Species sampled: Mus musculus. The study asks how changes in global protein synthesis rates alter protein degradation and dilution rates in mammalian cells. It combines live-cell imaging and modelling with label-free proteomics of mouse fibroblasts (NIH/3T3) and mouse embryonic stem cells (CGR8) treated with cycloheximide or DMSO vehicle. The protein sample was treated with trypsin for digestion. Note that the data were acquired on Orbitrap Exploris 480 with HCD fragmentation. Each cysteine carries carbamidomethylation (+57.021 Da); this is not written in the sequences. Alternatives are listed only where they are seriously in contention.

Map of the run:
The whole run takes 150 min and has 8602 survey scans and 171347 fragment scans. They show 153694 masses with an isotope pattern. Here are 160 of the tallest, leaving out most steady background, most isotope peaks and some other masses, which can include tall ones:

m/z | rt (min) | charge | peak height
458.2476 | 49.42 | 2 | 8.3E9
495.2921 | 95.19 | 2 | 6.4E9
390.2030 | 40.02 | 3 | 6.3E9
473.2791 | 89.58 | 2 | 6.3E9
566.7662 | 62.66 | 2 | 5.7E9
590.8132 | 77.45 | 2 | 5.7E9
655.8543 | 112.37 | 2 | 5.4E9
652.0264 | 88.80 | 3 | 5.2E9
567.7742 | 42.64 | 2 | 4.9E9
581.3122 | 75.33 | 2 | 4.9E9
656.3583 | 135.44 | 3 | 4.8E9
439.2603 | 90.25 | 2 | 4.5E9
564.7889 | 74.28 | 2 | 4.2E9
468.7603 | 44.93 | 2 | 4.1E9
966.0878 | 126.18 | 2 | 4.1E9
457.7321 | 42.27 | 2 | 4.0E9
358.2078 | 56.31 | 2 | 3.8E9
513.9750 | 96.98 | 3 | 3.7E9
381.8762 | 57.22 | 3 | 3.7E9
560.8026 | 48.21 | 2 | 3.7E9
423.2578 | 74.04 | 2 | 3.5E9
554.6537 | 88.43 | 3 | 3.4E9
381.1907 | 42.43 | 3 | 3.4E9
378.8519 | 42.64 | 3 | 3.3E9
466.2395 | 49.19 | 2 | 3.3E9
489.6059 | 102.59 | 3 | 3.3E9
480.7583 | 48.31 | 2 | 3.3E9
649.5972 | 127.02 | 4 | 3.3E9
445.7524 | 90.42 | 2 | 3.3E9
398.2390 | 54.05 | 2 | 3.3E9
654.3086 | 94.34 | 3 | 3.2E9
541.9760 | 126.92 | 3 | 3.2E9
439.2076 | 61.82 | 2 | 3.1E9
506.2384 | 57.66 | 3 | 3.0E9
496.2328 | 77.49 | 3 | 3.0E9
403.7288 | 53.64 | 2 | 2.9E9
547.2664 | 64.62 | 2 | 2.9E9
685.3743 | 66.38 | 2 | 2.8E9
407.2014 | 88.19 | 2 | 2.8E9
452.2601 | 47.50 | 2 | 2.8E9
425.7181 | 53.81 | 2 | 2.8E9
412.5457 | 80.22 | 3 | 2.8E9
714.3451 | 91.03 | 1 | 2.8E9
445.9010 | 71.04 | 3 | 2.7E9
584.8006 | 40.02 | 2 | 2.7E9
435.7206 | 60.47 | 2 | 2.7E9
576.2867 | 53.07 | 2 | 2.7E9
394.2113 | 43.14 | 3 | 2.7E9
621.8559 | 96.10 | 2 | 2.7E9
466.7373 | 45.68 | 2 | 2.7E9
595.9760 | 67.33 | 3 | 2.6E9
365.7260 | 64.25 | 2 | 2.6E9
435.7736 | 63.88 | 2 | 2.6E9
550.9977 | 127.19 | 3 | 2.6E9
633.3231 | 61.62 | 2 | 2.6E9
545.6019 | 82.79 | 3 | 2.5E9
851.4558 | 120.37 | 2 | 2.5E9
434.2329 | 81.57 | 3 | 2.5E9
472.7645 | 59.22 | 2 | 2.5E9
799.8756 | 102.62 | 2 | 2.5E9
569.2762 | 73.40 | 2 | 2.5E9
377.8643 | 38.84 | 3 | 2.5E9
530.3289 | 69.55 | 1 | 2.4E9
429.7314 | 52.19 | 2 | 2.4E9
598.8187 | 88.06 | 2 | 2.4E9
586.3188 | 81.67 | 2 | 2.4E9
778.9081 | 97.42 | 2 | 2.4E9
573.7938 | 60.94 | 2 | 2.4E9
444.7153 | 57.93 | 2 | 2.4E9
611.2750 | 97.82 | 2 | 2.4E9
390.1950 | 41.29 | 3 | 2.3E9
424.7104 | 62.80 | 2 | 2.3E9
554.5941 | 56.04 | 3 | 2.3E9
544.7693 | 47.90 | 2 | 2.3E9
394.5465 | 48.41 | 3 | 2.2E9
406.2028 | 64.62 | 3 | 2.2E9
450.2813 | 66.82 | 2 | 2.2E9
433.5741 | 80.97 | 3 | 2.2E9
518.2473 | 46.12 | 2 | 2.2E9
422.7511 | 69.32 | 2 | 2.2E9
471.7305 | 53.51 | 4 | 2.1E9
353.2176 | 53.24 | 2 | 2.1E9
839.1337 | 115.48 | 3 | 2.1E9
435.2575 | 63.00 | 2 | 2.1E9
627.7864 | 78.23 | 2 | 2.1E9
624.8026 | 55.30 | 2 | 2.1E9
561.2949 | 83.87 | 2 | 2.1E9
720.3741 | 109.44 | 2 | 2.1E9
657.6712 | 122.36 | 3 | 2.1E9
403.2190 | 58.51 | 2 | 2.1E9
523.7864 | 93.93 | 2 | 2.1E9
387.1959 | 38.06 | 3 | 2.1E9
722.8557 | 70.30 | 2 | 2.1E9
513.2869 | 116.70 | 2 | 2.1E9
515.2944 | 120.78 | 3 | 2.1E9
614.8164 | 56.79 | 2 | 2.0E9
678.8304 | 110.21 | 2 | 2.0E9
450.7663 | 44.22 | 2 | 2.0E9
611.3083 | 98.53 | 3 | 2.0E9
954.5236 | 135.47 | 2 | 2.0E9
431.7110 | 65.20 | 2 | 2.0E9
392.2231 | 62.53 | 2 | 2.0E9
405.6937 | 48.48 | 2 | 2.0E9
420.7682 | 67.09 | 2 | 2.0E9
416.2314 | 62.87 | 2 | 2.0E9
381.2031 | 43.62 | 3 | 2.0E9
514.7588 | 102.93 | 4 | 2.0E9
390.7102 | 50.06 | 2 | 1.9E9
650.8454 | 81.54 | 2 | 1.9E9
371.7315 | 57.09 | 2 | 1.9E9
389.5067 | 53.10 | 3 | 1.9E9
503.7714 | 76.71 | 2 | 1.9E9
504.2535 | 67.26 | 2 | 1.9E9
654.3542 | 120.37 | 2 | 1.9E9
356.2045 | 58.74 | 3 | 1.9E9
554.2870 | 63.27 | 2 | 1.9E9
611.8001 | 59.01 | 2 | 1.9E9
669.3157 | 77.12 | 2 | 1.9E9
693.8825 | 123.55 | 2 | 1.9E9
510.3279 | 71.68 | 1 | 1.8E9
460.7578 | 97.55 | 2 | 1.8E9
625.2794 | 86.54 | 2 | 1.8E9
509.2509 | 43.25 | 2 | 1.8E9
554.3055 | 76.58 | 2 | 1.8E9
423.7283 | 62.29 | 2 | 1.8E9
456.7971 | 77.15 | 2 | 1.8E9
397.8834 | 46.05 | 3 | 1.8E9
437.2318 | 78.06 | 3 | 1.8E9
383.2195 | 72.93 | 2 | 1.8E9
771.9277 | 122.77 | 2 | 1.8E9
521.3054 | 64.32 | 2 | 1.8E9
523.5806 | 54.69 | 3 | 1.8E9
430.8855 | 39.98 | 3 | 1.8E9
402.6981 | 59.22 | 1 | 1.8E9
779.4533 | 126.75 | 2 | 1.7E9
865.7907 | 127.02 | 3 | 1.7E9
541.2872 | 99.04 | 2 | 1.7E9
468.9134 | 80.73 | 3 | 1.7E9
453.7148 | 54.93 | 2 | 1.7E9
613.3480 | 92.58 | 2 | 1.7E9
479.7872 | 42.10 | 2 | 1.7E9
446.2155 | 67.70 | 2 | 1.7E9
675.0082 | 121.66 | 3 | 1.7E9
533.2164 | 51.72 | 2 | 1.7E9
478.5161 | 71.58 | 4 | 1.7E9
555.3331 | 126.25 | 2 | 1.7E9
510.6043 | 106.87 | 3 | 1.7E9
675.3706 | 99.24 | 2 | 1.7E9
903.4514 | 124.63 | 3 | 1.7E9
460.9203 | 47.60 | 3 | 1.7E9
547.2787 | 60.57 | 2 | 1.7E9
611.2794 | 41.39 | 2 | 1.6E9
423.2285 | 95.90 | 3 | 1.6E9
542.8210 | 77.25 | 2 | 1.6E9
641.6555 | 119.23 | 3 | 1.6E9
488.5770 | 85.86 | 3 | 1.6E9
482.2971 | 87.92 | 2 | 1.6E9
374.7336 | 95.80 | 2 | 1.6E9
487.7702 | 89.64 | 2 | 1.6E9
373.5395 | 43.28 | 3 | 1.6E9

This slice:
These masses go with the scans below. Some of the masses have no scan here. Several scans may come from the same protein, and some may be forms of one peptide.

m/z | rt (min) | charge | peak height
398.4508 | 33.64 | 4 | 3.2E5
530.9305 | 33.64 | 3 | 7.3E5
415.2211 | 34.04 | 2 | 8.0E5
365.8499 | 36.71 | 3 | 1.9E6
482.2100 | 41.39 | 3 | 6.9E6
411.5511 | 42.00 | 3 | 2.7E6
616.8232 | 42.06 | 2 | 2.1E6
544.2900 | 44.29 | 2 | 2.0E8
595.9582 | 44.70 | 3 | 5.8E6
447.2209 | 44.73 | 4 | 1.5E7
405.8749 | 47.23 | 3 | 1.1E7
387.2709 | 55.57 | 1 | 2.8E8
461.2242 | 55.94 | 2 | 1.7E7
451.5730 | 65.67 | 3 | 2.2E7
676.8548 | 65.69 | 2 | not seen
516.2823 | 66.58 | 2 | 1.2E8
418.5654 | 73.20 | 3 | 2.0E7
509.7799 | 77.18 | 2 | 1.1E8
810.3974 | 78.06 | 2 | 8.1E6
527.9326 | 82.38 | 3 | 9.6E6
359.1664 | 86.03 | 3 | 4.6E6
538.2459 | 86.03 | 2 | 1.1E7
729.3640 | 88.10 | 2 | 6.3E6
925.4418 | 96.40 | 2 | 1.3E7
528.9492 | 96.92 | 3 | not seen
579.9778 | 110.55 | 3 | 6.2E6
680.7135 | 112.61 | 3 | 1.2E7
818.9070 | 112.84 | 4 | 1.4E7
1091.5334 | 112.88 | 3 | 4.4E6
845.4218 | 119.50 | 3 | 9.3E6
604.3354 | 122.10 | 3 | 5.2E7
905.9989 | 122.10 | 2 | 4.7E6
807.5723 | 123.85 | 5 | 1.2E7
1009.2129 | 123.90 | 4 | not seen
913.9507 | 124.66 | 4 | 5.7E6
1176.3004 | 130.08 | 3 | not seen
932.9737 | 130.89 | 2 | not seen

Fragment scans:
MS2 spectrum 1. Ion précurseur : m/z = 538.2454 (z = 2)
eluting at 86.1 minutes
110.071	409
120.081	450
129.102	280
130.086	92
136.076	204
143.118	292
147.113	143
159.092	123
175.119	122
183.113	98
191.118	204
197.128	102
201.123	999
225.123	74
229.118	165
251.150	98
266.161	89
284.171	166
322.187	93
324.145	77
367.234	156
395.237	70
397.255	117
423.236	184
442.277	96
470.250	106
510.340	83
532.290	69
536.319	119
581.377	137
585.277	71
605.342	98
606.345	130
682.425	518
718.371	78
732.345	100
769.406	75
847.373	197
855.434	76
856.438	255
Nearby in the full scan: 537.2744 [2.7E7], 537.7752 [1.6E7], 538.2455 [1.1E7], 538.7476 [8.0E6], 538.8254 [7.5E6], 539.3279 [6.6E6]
Ion assignments: y1 at 147.113, y2 at 284.171, y3 at 470.250, y4 at 585.277, y5 at 732.345, y6 at 847.373, b2 at 229.118, y1-H2O at 129.102, y1-NH3 at 130.086, y2-H2O at 266.161, a2 at 201.123, int(WH) at 324.145, H immonium at 110.071, F immonium at 120.081, W immonium at 159.092
Call: DLDFDWHK (0.99)
Source protein: Dystonin (Dst, Q91ZU6)

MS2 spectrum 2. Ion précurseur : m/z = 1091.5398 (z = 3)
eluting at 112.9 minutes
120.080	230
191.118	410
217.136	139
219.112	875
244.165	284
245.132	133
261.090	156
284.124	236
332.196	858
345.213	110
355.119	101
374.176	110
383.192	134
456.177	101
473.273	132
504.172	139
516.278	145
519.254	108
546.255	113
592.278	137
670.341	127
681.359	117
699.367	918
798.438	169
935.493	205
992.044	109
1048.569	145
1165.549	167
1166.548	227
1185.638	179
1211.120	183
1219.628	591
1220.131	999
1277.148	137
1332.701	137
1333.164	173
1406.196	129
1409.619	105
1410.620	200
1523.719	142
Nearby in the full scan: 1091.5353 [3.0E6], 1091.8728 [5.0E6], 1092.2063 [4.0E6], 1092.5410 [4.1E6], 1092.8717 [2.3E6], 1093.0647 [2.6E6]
Ion assignments: y2 at 244.165, y3 at 345.213, y5 at 473.273, y7 at 699.367, y8 at 798.438, y9 at 935.493, y10 at 1048.569, y11 at 1185.638, y18^2+ at 992.044, y22^2+ at 1219.628, y23^2+ at 1277.148, b2 at 219.112, b3 at 332.196, b5 at 592.278, y7-H2O at 681.359, y10-NH3^2+ at 516.278, y22-NH3^2+ at 1211.120, a2 at 191.118, int(LM-CO) at 217.136, int(LM) at 245.132, int(ME) at 261.090, int(PEG) at 284.124, int(LME) at 374.176, int(VPEG) at 383.192, int(MEQD) at 504.172, F immonium at 120.080, y22^2+ M+1 at 1220.131
Call: AFLMEQDPENDFLVTSHIHLHVPEGATPK (0.99)
Source protein: Lon protease homolog, mitochondrial (Lonp1, Q8CGK3)

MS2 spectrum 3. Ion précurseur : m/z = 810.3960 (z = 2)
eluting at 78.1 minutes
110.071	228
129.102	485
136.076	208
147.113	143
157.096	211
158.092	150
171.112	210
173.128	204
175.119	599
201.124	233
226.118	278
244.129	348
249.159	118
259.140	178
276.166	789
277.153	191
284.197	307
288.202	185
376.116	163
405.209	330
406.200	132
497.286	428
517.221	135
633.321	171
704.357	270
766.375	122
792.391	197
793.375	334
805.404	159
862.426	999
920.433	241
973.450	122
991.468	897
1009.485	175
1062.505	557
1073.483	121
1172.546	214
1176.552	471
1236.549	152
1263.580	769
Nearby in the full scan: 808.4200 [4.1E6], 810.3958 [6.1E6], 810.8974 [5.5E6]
Ion assignments: y1 at 175.119, y2 at 288.202, y5 at 633.321, y6 at 704.357, y7 at 805.404, y8 at 862.426, y9 at 991.468, y10 at 1062.505, y11 at 1176.552, y12 at 1263.580, b2 at 157.096, b3 at 244.129, y1-NH3 at 158.092, y9-H2O at 973.450, b3-H2O at 226.118, a2 at 129.102, int(SL-CO) at 173.128, int(SL) at 201.124
Call: GVSLSNAEGTASEEIR (0.99)
Source protein: Dystonin (Dst, Q91ZU6)

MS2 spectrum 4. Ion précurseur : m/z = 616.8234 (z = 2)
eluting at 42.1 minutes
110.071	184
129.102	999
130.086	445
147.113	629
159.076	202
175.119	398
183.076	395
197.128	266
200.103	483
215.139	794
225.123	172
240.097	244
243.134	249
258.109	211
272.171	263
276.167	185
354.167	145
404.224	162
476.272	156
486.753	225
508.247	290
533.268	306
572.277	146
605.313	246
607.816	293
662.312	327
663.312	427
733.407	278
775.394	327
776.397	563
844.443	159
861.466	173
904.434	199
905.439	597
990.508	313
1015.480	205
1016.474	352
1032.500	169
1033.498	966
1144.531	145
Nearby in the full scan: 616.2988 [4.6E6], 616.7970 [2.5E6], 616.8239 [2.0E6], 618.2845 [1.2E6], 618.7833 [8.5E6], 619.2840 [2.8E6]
Ion assignments: y1 at 147.113, y4 at 476.272, y5 at 605.313, y6 at 733.407, y7 at 861.466, y8 at 990.508, b2 at 243.134, y1-H2O at 129.102, y1-NH3 at 130.086, y7-NH3 at 844.443, y8-H2O^2+ at 486.753, b2-H2O at 225.123, b3-H2O at 354.167, a2 at 215.139, p-H2O^2+ at 607.816
Call: ELEQKEESIK (0.99)
Source protein: Dystonin (Dst, Q91ZU6)
Apparently also in the isolation window: AQQELEEQTR (2+), giving y1 at 175.119, b2 at 200.103, y2 at 276.167, y3 at 404.224, y4 at 533.268, y5 at 662.312, y6 at 775.394, y7 at 904.434, y8 at 1032.500

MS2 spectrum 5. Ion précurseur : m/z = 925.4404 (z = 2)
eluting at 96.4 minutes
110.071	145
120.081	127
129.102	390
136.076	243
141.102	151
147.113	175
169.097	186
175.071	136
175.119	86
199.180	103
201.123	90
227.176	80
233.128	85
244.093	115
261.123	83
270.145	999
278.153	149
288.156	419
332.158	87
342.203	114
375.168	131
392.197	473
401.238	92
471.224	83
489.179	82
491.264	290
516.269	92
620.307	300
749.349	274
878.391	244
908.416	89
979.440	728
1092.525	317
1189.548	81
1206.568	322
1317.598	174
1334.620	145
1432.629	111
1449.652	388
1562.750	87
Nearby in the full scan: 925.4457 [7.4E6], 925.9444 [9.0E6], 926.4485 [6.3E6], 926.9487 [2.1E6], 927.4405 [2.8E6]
Ion assignments: y1 at 147.113, y2 at 278.153, y3 at 392.197, y4 at 491.264, y5 at 620.307, y6 at 749.349, y7 at 878.391, y8 at 979.440, y9 at 1092.525, y10 at 1206.568, y11 at 1334.620, y12 at 1449.652, y13 at 1562.750, b2 at 175.071, b3 at 288.156, b4 at 401.238, b5 at 516.269, y1-H2O at 129.102, y2-NH3 at 261.123, y3-NH3 at 375.168, y10-NH3 at 1189.548, y11-NH3 at 1317.598, y12-NH3 at 1432.629, b3-H2O at 270.145, int(LL-CO) at 199.180, int(SL) at 201.123, int(LL) at 227.176, int(DQ) at 244.093, int(LLD) at 342.203
Call: SSLLDQNLTEEEVNMK (0.99)
Source protein: Dystonin (Dst, Q91ZU6)

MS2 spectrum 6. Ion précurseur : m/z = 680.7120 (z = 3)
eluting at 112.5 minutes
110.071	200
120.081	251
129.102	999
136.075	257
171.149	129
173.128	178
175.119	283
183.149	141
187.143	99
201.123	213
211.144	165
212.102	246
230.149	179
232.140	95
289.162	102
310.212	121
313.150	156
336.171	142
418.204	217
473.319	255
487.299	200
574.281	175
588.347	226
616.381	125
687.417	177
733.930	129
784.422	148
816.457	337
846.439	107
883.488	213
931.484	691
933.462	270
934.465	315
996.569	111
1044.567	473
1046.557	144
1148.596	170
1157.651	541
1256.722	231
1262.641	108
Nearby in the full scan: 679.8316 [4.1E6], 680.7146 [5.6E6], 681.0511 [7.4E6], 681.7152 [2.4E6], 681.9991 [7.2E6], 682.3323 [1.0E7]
Ion assignments: y1 at 175.119, y2 at 232.140, y4 at 473.319, y5 at 588.347, y6 at 687.417, y7 at 816.457, y8 at 931.484, y9 at 1044.567, y10 at 1157.651, y11 at 1256.722, y13^2+ at 733.930, b2 at 230.149, b5 at 574.281, b6^2+ at 336.171, b7 at 784.422, b8 at 883.488, b9 at 996.569, int(PL-CO) at 183.149, int(PL) at 211.144, int(NP) at 212.102, int(PLV) at 310.212
Call: TKTENPLVLIDEVDKIGR (0.99)
Source protein: Lon protease homolog, mitochondrial (Lonp1, Q8CGK3)

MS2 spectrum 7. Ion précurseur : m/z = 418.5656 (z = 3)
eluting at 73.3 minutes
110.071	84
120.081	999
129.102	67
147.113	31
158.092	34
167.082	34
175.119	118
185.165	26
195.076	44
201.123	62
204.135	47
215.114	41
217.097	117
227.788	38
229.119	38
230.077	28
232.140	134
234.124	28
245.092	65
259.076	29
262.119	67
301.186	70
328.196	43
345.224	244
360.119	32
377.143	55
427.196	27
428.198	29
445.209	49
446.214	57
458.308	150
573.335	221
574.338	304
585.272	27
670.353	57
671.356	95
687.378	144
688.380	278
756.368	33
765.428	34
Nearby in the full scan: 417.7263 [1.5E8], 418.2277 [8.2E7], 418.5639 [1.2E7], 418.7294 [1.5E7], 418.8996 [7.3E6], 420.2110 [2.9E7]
Ion assignments: y1 at 175.119, y6 at 756.368, b2 at 201.123, y1-NH3 at 158.092, H immonium at 110.071
Call: LSALLSHDELR (0.90)
Source protein: Dystonin (Dst, Q91ZU6)
Apparently also in the isolation window: FNDILGR (2+), giving y2 at 232.140, b2 at 262.119, y3 at 345.224, b3 at 377.143, y4 at 458.308, y5 at 573.335, y6 at 687.378

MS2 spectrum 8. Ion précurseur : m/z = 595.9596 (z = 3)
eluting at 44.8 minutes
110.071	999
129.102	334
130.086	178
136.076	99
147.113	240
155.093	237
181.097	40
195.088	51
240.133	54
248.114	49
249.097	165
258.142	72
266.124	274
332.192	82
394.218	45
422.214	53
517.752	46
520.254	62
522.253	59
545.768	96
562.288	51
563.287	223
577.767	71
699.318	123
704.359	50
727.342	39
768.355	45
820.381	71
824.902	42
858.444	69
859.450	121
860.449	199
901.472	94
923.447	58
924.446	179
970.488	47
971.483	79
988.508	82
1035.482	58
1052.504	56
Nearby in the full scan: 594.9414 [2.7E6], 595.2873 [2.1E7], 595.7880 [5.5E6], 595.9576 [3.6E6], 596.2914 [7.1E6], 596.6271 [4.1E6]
Ion assignments: y1 at 147.113, y14^2+ at 824.902, b2 at 195.088, b12^2+ at 699.318, b14^2+ at 820.381, y1-H2O at 129.102, y1-NH3 at 130.086, y2-H2O at 258.142, H immonium at 110.071
Call: HGDKLTEEERSDLEK (0.90)
Source protein: Dystonin (Dst, Q91ZU6)

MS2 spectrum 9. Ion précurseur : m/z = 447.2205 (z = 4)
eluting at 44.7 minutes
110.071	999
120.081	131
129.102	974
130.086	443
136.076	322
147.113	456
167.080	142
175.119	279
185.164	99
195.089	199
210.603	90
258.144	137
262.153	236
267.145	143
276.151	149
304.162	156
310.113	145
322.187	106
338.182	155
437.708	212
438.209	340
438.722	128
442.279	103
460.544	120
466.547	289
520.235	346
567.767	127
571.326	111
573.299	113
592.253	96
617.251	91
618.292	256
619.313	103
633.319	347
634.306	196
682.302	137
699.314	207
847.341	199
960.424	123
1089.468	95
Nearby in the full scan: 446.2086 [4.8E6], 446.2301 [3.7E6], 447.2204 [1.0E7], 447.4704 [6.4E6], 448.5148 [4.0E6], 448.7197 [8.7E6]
The same neutral mass as scan 8, at another charge and at about the same time. Recurring here: that scan's b2, b12^2+ and y1.
Ion assignments: y1 at 147.113, y2 at 276.151, y7^2+ at 438.722, y9^2+ at 567.767, y10^2+ at 618.292, b2 at 195.089, b3 at 310.113, b4 at 438.209, b9^2+ at 520.235, b12^2+ at 699.314, b12^3+ at 466.547, y1-H2O at 129.102, y1-NH3 at 130.086, y2-H2O at 258.144, y5-H2O at 573.299, b4-H2O^2+ at 210.603, b5-H2O^2+ at 267.145, H immonium at 110.071
Call: HGDKLTEEERSDLEK (0.99)
Source protein: Dystonin (Dst, Q91ZU6)

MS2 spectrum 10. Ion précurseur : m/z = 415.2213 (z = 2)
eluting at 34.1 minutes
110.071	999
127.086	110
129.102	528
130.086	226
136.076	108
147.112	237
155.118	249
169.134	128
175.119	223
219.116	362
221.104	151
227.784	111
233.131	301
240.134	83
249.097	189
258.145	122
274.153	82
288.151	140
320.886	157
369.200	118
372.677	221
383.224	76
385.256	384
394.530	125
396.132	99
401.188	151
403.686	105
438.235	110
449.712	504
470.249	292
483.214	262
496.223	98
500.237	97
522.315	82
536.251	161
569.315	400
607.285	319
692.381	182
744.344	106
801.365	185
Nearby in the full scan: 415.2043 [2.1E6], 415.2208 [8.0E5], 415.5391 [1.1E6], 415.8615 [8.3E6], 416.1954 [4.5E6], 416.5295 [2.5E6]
Ion assignments: y1 at 175.119, y3 at 369.200, y4 at 470.249, y5 at 569.315, a2 at 233.131, p-CH4SO^2+ at 383.224, int(VTG-H2O) at 240.134, int(VTG) at 258.145, H immonium at 110.071
Call: M[Oxidation]IVTGHR (0.99)
Source protein: Lon protease homolog, mitochondrial (Lonp1, Q8CGK3)

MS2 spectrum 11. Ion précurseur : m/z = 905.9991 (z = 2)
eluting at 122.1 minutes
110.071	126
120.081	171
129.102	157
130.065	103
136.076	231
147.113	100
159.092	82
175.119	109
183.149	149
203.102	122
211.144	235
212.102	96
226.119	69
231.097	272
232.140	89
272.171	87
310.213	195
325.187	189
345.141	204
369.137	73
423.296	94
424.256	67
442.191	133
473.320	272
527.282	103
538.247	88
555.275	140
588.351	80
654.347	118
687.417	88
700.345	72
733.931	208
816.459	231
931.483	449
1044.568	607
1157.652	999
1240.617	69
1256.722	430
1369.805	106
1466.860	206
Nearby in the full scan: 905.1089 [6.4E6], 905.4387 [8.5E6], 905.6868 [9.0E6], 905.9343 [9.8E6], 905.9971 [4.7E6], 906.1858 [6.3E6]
Against scan 6, the neutral mass is about 229.13 Da lighter. The peaks in common include scan 6's y5, y6, y7, y8, y9, y10, y11 and y13^2+. Moved by the same mass: scan 6's b5 to 345.141 (b3 here), b8 to 654.347 (b6 here).
Ion assignments: y1 at 175.119, y2 at 232.140, y4 at 473.320, y5 at 588.351, y6 at 687.417, y7 at 816.459, y8 at 931.483, y9 at 1044.568, y10 at 1157.652, y11 at 1256.722, y12 at 1369.805, y13 at 1466.860, y13^2+ at 733.931, b2 at 231.097, b3 at 345.141, b4 at 442.191, b5 at 555.275, b6 at 654.347, b5-NH3 at 538.247, a2 at 203.102, a5 at 527.282, int(PL-CO) at 183.149, int(PL) at 211.144, int(NP) at 212.102, int(PLV) at 310.213, int(NPL) at 325.187, int(PLVL) at 423.296, int(NPLV) at 424.256
Call: TENPLVLIDEVDKIGR (0.99)
Source protein: Lon protease homolog, mitochondrial (Lonp1, Q8CGK3)

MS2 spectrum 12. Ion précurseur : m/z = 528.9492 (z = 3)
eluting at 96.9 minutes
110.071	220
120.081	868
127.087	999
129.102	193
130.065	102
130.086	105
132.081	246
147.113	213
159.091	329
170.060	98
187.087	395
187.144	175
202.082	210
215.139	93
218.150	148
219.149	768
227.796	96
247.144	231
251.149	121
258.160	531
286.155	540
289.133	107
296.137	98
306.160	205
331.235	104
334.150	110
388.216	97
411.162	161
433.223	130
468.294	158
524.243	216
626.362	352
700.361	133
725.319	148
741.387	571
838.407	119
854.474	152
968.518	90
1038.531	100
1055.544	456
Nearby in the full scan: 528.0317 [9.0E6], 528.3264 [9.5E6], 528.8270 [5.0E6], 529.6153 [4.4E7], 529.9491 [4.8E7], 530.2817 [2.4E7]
Ion assignments: no ion series assigned
Call: none found
Some peaks fit a peptide that may have been co-isolated: VWFVSNIDGTHIAK (3+), giving y1 at 147.113, y2 at 218.150, b2 at 286.155, y3 at 331.235, b3 at 433.223, y4 at 468.294, y6 at 626.362, y7 at 741.387, y8 at 854.474, y9 at 968.518, y10 at 1055.544

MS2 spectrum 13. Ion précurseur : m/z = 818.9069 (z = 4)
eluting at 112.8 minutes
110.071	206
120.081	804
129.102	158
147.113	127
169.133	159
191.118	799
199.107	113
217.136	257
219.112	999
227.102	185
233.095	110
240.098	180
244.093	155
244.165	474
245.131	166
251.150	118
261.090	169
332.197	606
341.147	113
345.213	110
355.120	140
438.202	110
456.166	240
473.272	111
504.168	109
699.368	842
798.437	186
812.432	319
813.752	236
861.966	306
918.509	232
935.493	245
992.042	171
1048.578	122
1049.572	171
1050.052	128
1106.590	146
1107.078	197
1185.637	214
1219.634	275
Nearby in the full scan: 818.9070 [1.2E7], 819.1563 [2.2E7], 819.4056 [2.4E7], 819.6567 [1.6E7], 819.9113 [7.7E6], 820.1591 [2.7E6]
The same neutral mass as scan 2, at another charge and at about the same time. Shared peaks include that scan's y5, y7, y8, y9, y10, y11, y18^2+ and y22^2+.
Ion assignments: y1 at 147.113, y2 at 244.165, y3 at 345.213, y5 at 473.272, y7 at 699.368, y8 at 798.437, y9 at 935.493, y10 at 1048.578, y11 at 1185.637, y15^2+ at 812.432, y16^2+ at 861.966, y17^2+ at 918.509, y18^2+ at 992.042, y22^2+ at 1219.634, b2 at 219.112, b3 at 332.197, y1-H2O at 129.102, a2 at 191.118, int(TP) at 199.107, int(LM-CO) at 217.136, int(PE) at 227.102, int(ME-CO) at 233.095, int(QD) at 244.093, int(LM) at 245.131, int(HI) at 251.150, int(ME) at 261.090, int(QDP) at 341.147, H immonium at 110.071, F immonium at 120.081
Call: AFLMEQDPENDFLVTSHIHLHVPEGATPK (0.99)
Source protein: Lon protease homolog, mitochondrial (Lonp1, Q8CGK3)

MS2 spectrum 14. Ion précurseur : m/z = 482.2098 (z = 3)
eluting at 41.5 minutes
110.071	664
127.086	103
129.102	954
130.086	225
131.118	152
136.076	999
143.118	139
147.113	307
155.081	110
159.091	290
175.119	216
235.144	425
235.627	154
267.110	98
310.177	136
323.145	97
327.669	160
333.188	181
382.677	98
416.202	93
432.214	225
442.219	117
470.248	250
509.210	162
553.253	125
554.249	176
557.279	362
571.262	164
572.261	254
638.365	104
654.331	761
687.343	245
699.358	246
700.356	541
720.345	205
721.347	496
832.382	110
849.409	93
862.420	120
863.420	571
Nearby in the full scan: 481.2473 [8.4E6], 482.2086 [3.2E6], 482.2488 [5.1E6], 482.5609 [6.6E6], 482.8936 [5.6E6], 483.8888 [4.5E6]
Ion assignments: y1 at 147.113, y6 at 638.365, y1-H2O at 129.102, y1-NH3 at 130.086, H immonium at 110.071
Call: NDNTSDCGPLSHK (0.60)
Source protein: Dystonin (Dst, Q91ZU6), if the peptide is right
Apparently also in the isolation window: ANHEGPWPSHGTR (3+), giving y1 at 175.119, b3 at 323.145, y3 at 333.188, y4 at 470.248, b5 at 509.210, y5 at 557.279, y6 at 654.331

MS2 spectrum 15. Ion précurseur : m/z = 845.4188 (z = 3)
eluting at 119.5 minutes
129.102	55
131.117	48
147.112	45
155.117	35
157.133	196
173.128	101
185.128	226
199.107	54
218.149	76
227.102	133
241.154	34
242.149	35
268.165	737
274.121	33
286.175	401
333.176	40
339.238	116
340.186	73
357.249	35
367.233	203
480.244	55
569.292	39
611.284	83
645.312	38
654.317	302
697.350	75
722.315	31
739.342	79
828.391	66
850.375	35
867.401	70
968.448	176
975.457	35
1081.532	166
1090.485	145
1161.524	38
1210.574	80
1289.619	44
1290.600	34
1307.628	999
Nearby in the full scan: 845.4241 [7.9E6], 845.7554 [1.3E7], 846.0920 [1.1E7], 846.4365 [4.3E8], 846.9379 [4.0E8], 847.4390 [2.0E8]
Ion assignments: y1 at 147.112, b2 at 274.121, y1-H2O at 129.102
Call: LCEEEAVIADKNNIENLMSTLK (0.60)
Source protein: Dystonin (Dst, Q91ZU6), if the peptide is right

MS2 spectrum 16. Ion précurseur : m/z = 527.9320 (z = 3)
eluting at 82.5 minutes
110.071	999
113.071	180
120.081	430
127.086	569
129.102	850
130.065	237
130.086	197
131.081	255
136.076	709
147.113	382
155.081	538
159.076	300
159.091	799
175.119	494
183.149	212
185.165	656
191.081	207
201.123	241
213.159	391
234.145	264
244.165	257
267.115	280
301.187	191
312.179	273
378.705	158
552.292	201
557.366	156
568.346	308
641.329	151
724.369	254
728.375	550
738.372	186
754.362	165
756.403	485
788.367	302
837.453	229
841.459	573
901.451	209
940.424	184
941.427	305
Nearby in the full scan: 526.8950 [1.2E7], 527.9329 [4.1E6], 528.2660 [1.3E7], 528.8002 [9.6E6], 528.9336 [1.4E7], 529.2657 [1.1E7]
Ion assignments: y1 at 175.119, a2 at 159.076, H immonium at 110.071
Call: DAESHGLIDEQVLR (0.60)
Source protein: Dystonin (Dst, Q91ZU6), if the peptide is right

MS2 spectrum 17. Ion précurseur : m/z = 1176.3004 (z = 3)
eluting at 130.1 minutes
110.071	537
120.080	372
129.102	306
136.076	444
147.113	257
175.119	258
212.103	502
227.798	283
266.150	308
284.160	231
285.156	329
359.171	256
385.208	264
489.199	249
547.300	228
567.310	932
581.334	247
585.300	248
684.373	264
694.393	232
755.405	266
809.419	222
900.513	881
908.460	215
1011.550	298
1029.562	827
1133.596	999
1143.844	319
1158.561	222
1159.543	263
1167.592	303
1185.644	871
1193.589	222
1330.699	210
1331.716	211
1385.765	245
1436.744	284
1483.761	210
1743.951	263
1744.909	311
Ion assignments: y1 at 147.113, y8 at 900.513, y11 at 1185.644, y13 at 1385.765, b10 at 1029.562, b13 at 1330.699, y1-H2O at 129.102, y13-H2O^2+ at 684.373, b6-H2O at 581.334, b10-H2O at 1011.550, int(PSV-H2O) at 266.150, int(PSV) at 284.160, int(PNF) at 359.171, int(TPSV) at 385.208, int(PVYAPG) at 585.300, F immonium at 120.080, Y immonium at 136.076
Call: LTPSVTPVYAPGFPSVVAPNFSLGVEPNSLQTLK (0.60)
Source protein: Dystonin (Dst, Q91ZU6), if the peptide is right

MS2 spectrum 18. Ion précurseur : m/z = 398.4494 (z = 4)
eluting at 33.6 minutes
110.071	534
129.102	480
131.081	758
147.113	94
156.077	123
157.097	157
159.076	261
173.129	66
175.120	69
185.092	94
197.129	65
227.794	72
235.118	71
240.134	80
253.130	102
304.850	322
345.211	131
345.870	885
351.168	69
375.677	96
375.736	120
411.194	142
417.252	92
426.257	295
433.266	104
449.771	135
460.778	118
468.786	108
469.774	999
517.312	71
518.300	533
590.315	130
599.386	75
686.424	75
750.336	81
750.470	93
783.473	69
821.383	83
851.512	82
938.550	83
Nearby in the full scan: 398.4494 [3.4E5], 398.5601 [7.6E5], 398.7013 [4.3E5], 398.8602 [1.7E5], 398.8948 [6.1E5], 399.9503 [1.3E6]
Ion assignments: y1 at 147.113, y5 at 590.315, y6^2+ at 375.677, y7 at 821.383, y7^2+ at 411.194, y1-H2O at 129.102, b3-NH3^2+ at 185.092
Call: EQKPSTVACGKEEK (0.90)
Source protein: La-related protein 4B (Larp4b, Q6A0A2)

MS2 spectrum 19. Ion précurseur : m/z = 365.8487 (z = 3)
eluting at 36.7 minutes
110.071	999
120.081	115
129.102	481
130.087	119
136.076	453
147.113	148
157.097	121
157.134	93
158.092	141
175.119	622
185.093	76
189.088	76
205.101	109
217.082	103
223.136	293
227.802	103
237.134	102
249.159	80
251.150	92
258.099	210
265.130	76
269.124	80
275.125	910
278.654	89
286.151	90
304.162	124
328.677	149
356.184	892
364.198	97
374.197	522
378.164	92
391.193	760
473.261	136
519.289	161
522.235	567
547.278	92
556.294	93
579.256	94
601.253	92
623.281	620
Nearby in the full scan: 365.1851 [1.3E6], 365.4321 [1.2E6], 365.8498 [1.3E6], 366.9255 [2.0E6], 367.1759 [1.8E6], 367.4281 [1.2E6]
Ion assignments: y1 at 175.119, y2 at 304.162, y3 at 391.193, y4 at 522.235, y5 at 623.281, b2 at 275.125, b3 at 374.197, b4 at 473.261, b4^2+ at 237.134, y1-NH3 at 158.092, y2-H2O at 286.151, b3-H2O at 356.184, b5-H2O at 556.294, b5-H2O^2+ at 278.654, int(SE-CO) at 189.088, int(SE) at 217.082, H immonium at 110.071
Call: HHVVTMSER (0.99)
Source protein: Dystonin (Dst, Q91ZU6)

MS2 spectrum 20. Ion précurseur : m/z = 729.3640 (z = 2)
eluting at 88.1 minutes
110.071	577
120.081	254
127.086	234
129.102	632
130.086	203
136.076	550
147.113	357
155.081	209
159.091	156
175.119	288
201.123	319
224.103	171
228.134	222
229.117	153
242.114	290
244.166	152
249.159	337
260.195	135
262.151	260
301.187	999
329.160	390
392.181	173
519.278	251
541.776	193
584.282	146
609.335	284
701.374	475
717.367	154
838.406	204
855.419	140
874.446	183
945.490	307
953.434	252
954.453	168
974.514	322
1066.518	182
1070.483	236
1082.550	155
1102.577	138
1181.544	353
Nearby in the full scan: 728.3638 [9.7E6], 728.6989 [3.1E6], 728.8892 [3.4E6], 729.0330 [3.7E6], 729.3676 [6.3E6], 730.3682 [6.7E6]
Ion assignments: y1 at 147.113, y7 at 874.446, y8 at 945.490, y9 at 1082.550, y9^2+ at 541.776, b2 at 229.117, b5 at 584.282, b9 at 1070.483, y1-H2O at 129.102, y1-NH3 at 130.086, a2 at 201.123, H immonium at 110.071, F immonium at 120.081
Call: EVFHALEDELQK (0.98)
Source protein: Dystonin (Dst, Q91ZU6)
Apparently also in the isolation window: LYDLDNDGYITR (2+), giving y1 at 175.119, b3 at 392.181, y5 at 609.335, y7 at 838.406, y8 at 953.434, y9 at 1066.518, y10 at 1181.544

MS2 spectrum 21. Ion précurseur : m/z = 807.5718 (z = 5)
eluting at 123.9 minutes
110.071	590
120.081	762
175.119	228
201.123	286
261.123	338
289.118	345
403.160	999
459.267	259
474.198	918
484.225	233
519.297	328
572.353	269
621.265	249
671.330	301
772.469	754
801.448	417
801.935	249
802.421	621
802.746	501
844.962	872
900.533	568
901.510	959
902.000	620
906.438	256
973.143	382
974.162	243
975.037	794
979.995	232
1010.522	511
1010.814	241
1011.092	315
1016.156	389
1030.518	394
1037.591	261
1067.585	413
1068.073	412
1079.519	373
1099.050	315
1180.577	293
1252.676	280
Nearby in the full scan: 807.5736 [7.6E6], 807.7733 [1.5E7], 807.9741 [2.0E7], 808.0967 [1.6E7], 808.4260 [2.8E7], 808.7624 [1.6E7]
Ion assignments: y1 at 175.119, y11^2+ at 671.330, y17^2+ at 979.995, y18^2+ at 1030.518, y19^2+ at 1099.050, y20^2+ at 1180.577, y23^3+ at 906.438, y25^3+ at 973.143, y26^3+ at 1016.156, H immonium at 110.071, F immonium at 120.081
Call: DDNNESDVVESLDEIYHTGTFAQIHEMQDLGDKLR (0.90)
Source protein: Lon protease homolog, mitochondrial (Lonp1, Q8CGK3)

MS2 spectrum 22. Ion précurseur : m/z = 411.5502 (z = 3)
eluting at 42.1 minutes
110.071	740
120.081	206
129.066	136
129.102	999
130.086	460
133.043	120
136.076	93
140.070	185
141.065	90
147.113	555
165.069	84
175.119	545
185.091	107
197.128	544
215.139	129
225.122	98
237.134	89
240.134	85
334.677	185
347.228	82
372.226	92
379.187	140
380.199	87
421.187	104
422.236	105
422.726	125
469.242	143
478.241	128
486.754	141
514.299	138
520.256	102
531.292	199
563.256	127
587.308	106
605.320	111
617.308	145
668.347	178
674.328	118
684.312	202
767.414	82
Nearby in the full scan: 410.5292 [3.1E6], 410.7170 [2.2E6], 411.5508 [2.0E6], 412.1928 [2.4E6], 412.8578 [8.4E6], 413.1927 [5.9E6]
Ion assignments: y1 at 147.113, y3 at 347.228, y5 at 605.320, b6^2+ at 379.187, y1-H2O at 129.102, y1-NH3 at 130.086, y5-H2O at 587.308, y7-H2O^2+ at 422.236, y7-NH3^2+ at 422.726, y8-H2O^2+ at 486.754, b2-H2O at 225.122, a2 at 215.139
Call: ELEQKEESIK (0.90)
Source protein: Dystonin (Dst, Q91ZU6)

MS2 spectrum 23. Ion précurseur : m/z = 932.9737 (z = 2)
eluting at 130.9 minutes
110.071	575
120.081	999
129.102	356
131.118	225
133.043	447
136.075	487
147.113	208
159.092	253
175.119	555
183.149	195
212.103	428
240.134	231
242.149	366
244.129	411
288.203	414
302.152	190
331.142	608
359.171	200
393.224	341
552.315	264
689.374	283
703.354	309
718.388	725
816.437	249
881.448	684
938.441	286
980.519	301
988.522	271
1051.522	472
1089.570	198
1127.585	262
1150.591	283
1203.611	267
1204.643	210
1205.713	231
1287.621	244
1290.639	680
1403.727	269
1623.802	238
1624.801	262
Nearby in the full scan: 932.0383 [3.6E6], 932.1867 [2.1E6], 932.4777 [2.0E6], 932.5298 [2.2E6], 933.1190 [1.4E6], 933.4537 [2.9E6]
Ion assignments: y1 at 175.119, y2 at 288.203, y7 at 938.441, y8 at 1051.522, y9 at 1150.591, y14 at 1623.802, b2 at 242.149, F immonium at 120.081, y14 M+1 at 1624.801
Call: IQSSADLVIQEFMDLR (0.90)
Source protein: Dystonin (Dst, Q91ZU6)

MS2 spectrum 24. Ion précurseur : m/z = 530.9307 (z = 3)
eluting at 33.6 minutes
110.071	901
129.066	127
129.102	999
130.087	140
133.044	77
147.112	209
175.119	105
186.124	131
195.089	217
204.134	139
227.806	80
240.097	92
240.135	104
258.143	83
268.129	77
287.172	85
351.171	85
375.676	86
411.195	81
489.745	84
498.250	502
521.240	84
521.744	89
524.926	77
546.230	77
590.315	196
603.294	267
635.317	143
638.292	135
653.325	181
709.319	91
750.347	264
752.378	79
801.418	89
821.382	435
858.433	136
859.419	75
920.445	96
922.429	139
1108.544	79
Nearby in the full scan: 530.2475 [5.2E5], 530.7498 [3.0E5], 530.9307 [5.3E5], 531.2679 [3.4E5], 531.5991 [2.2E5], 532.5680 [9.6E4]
The same neutral mass as scan 18, at another charge and at about the same time. Shared peaks include that scan's y1, y5, y6^2+, y7 and y7^2+.
Ion assignments: y1 at 147.112, y5 at 590.315, y6 at 750.347, y6^2+ at 375.676, y7 at 821.382, y7^2+ at 411.195, y8 at 920.445, y10 at 1108.544, y11^2+ at 603.294, y1-H2O at 129.102, y1-NH3 at 130.087, y2-H2O at 258.143, b2-H2O at 240.097, b6-H2O at 653.325, b10-NH3^2+ at 521.240, p-H2O^3+ at 524.926, C(cam) immonium at 133.044, b10-NH3^2+ M+1 at 521.744
Call: EQKPSTVACGKEEK (0.99)
Source protein: La-related protein 4B (Larp4b, Q6A0A2)

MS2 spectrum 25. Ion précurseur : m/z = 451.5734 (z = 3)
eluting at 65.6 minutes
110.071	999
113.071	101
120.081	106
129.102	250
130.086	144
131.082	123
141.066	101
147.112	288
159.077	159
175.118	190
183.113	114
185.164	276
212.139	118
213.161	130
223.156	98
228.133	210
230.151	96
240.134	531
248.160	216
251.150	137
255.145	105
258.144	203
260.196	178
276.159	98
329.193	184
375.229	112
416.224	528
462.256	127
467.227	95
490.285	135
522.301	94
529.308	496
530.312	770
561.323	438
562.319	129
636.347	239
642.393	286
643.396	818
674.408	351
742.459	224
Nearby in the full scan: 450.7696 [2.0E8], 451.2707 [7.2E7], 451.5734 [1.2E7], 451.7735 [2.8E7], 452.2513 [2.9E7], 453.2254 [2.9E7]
Ion assignments: y1 at 175.118, y3 at 375.229, y4 at 522.301, y5 at 636.347, b2 at 251.150, b4 at 467.227, a2 at 223.156, H immonium at 110.071, F immonium at 120.081
Call: HLDTLHNFVTR (0.99)
Source protein: Dystonin (Dst, Q91ZU6)
Apparently also in the isolation window: GTVLLSGPR (2+), giving b2 at 159.077, b3 at 258.144, y3 at 329.193, y4 at 416.224, y5 at 529.308, y6 at 642.393

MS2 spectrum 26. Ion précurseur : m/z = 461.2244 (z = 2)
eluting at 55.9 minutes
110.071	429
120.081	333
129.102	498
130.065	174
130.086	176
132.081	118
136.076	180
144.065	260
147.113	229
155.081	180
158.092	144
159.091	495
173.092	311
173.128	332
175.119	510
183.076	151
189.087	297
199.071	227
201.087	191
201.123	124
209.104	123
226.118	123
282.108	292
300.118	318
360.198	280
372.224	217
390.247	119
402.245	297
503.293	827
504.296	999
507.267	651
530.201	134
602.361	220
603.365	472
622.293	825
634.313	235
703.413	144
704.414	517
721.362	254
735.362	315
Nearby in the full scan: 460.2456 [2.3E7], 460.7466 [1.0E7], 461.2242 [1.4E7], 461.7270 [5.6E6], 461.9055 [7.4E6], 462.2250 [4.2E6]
Ion assignments: y1 at 175.119, y3 at 360.198, y4 at 507.267, y5 at 622.293, y6 at 721.362, b2 at 201.087, y1-NH3 at 158.092, b2-H2O at 183.076, a2 at 173.092, F immonium at 120.081
Call: EAVDFANR (0.99)
Source protein: Dystonin (Dst, Q91ZU6)
Apparently also in the isolation window: DTTVTGLGR (2+), giving y4 at 402.245, y5 at 503.293, y6 at 602.361, y7 at 703.413

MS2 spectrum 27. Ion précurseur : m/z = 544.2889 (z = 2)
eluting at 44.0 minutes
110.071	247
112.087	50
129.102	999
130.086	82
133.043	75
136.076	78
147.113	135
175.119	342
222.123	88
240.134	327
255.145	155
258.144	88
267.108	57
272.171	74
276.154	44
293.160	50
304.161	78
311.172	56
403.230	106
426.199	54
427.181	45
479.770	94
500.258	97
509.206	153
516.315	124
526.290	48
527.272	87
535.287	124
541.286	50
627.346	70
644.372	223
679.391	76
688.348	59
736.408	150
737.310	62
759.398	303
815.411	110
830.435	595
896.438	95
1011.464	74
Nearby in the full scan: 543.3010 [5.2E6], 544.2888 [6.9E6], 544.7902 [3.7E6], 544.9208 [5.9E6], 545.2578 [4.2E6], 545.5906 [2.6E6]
Ion assignments: y1 at 175.119, y2 at 304.161, y3 at 403.230, y4 at 516.315, y5 at 644.372, y6 at 759.398, y7 at 830.435, y8^2+ at 479.770, b2 at 258.144, y5-NH3 at 627.346, b2-H2O at 240.134, b3-H2O at 311.172, b4-H2O at 426.199, b4-NH3 at 427.181, b8-NH3 at 896.438, p-H2O^2+ at 535.287, R-NH3 immonium at 112.087
Call: EKADQLVER (0.99)
Source protein: Dystonin (Dst, Q91ZU6)

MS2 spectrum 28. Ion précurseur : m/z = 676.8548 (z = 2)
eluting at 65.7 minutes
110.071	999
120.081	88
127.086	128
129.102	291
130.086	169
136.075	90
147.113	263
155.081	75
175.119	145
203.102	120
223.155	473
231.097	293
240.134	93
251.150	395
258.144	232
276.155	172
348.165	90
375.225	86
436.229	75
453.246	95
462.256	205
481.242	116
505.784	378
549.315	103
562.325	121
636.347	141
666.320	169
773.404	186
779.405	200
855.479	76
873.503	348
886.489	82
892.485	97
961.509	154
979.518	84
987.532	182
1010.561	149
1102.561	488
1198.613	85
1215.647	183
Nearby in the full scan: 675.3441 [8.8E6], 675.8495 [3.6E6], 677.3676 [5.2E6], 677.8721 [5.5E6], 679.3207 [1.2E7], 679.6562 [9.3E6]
The same neutral mass as scan 25, in a different charge state and at about the same time. The peaks in common include that scan's b2, y1 and y5.
Ion assignments: y1 at 175.119, y5 at 636.347, y6 at 773.404, y7 at 886.489, y8 at 987.532, y9 at 1102.561, y10 at 1215.647, b2 at 251.150, y10-NH3 at 1198.613, b3-H2O at 348.165, a2 at 223.155, H immonium at 110.071, F immonium at 120.081
Call: HLDTLHNFVTR (0.99)
Source protein: Dystonin (Dst, Q91ZU6)

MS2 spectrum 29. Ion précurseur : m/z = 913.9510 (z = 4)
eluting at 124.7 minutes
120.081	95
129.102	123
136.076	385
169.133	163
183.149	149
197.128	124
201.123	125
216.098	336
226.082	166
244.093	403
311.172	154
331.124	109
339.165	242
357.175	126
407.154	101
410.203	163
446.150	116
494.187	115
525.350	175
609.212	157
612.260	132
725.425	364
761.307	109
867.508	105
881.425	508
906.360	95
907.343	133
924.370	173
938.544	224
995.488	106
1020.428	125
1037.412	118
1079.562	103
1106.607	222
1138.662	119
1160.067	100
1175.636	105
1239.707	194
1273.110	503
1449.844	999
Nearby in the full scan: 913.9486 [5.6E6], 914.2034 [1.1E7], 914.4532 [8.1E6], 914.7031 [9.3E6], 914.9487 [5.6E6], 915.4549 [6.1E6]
Ion assignments: y4 at 525.350, y7 at 867.508, y8 at 938.544, y10 at 1138.662, y11 at 1239.707, y13 at 1449.844, y13^2+ at 725.425, b2 at 244.093, b3 at 357.175, b7 at 761.307, b8 at 924.370, y1-H2O at 129.102, b2-H2O at 226.082, b3-H2O at 339.165, b4-H2O at 410.203, b6-H2O at 612.260, b8-H2O at 906.360, b8-NH3 at 907.343, b9-NH3 at 1020.428, a2 at 216.098, int(VP-CO) at 169.133, int(VP) at 197.128, int(IS) at 201.123, int(SDQ) at 331.124, int(DQY) at 407.154, int(DSDQ) at 446.150, int(SDQY) at 494.187, Y immonium at 136.076
Call: ENLASDMYLISQMDSDQYVPITTVANLDHIKK (0.90)
Source protein: La-related protein 4B (Larp4b, Q6A0A2)

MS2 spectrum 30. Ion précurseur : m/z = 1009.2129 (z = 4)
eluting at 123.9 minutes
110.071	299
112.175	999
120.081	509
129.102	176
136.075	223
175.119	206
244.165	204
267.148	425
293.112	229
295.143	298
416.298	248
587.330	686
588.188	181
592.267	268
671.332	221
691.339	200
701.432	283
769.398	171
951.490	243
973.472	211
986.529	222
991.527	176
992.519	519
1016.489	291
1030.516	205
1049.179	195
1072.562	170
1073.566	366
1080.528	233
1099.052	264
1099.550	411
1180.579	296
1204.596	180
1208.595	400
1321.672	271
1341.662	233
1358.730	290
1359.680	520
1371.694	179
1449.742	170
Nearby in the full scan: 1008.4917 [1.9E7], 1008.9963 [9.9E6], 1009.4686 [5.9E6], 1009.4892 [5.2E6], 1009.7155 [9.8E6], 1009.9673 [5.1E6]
Same neutral mass as scan 21, at another charge and at about the same time. Shared peaks include scan 21's y1, y11^2+, y18^2+, y19^2+ and y20^2+.
Ion assignments: y1 at 175.119, y3 at 416.298, y6 at 701.432, y10 at 1204.596, y11 at 1341.662, y11^2+ at 671.332, y16^2+ at 951.490, y18^2+ at 1030.516, y19^2+ at 1099.052, y20^2+ at 1180.579, y27^3+ at 1049.179, b5 at 588.188, H immonium at 110.071, F immonium at 120.081, Y immonium at 136.075, y19^2+ M+1 at 1099.550
Call: DDNNESDVVESLDEIYHTGTFAQIHEMQDLGDKLR (0.90)
Source protein: Lon protease homolog, mitochondrial (Lonp1, Q8CGK3)

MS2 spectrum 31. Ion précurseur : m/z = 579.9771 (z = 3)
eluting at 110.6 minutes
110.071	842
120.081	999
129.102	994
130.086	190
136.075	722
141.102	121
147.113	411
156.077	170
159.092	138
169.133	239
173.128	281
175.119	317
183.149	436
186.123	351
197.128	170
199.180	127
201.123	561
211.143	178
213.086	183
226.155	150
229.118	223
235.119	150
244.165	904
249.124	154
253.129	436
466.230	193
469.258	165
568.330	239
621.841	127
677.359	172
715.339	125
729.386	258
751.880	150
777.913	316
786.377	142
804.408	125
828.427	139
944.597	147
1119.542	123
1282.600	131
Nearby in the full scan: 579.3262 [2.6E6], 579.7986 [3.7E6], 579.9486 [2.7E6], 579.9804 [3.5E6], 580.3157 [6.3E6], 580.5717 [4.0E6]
Ion assignments: y1 at 147.113, y2 at 244.165, b2 at 201.123, b7 at 828.427, y1-H2O at 129.102, y1-NH3 at 130.086, y2-H2O at 226.155, y13-NH3^2+ at 804.408, a2 at 173.128, int(VP-CO) at 169.133, int(VP) at 197.128, int(TF) at 249.124, H immonium at 110.071, F immonium at 120.081, Y immonium at 136.075
Call: LSETFLHIYQYVPK (0.90)
Source protein: StAR-related lipid transfer protein 13 (Stard13, Q923Q2)

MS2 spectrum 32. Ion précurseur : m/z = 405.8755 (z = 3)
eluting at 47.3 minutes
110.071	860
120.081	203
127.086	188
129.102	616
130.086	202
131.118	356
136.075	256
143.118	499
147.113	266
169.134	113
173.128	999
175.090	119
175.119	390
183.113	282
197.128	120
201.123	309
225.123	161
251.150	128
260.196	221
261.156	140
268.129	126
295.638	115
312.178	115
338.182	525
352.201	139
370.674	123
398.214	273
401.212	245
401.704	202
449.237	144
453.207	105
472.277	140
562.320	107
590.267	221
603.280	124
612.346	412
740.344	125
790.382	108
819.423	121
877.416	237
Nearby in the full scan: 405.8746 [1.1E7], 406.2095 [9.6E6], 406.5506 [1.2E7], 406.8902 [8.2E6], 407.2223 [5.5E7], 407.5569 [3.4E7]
Ion assignments: y1 at 175.119, y2 at 338.182, y3 at 453.207, y4 at 590.267, y4^2+ at 295.638, y6 at 790.382, y7 at 877.416, b2-NH3 at 225.123, H immonium at 110.071, Y immonium at 136.075
Call: LQPSTVHDYR (0.99)
Source protein: Dystonin (Dst, Q91ZU6)

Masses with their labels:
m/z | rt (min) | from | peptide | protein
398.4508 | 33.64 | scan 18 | EQKPSTVACGKEEK | Larp4b
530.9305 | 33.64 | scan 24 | EQKPSTVACGKEEK | Larp4b
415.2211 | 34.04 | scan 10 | M[Oxidation]IVTGHR | Lonp1
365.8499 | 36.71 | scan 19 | HHVVTMSER | Dst
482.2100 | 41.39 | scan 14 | NDNTSDCGPLSHK (uncertain) | Dst, if the peptide is right
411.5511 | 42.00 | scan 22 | ELEQKEESIK | Dst
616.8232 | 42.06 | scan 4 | ELEQKEESIK | Dst
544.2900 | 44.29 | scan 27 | EKADQLVER | Dst
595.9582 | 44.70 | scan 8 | HGDKLTEEERSDLEK | Dst
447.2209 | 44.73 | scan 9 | HGDKLTEEERSDLEK | Dst
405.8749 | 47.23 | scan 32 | LQPSTVHDYR | Dst
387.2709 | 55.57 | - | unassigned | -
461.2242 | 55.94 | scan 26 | EAVDFANR | Dst
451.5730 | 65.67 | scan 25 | HLDTLHNFVTR | Dst
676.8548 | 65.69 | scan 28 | HLDTLHNFVTR | Dst
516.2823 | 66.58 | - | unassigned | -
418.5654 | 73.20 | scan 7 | LSALLSHDELR | Dst
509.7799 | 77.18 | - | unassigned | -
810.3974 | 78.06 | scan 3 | GVSLSNAEGTASEEIR | Dst
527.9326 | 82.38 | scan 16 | DAESHGLIDEQVLR (uncertain) | Dst, if the peptide is right
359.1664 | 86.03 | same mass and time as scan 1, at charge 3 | DLDFDWHK | Dst
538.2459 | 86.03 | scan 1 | DLDFDWHK | Dst
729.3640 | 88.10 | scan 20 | EVFHALEDELQK | Dst
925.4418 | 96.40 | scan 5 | SSLLDQNLTEEEVNMK | Dst
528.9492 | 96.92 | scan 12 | unassigned | -
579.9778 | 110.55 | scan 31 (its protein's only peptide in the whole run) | LSETFLHIYQYVPK | Stard13 (rests on one peptide)
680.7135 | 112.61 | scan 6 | TKTENPLVLIDEVDKIGR | Lonp1
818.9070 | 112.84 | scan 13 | AFLMEQDPENDFLVTSHIHLHVPEGATPK | Lonp1
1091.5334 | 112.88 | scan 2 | AFLMEQDPENDFLVTSHIHLHVPEGATPK | Lonp1
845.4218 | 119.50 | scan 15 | LCEEEAVIADKNNIENLMSTLK (uncertain) | Dst, if the peptide is right
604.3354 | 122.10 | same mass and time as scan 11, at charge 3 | TENPLVLIDEVDKIGR | Lonp1
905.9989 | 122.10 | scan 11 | TENPLVLIDEVDKIGR | Lonp1
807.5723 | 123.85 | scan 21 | DDNNESDVVESLDEIYHTGTFAQIHEMQDLGDKLR | Lonp1
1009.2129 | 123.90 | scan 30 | DDNNESDVVESLDEIYHTGTFAQIHEMQDLGDKLR | Lonp1
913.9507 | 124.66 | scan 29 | ENLASDMYLISQMDSDQYVPITTVANLDHIKK | Larp4b
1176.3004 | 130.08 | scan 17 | LTPSVTPVYAPGFPSVVAPNFSLGVEPNSLQTLK (uncertain) | Dst, if the peptide is right
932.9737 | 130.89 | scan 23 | IQSSADLVIQEFMDLR | Dst

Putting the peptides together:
- Scans 1, 3, 4, 5, 7, 8, 9, 19, 20, 22, 23, 25, 26, 27, 28 and 32: 13 peptides of Dystonin (Dst, Q91ZU6). These scans cover residues 289-297, 591-606, 697-707, 747-756, 946-953, 1226-1237, 1253-1269, 1388-1403, 1501-1515, 1955-1964, 2206-2216 and 2682-2697 of its 7393 residues. Scans 14, 15, 16 and 17 may belong here too.
- Scans 2, 6, 10, 11, 13, 21 and 30: 5 peptides of Lon protease homolog, mitochondrial (Lonp1, Q8CGK3). These scans cover residues 159-200, 569-586 and 812-840 of its 949 residues.
- Scans 18, 24 and 29: 2 peptides of La-related protein 4B (Larp4b, Q6A0A2). These scans cover residues 173-204 and 674-687 of its 741 residues.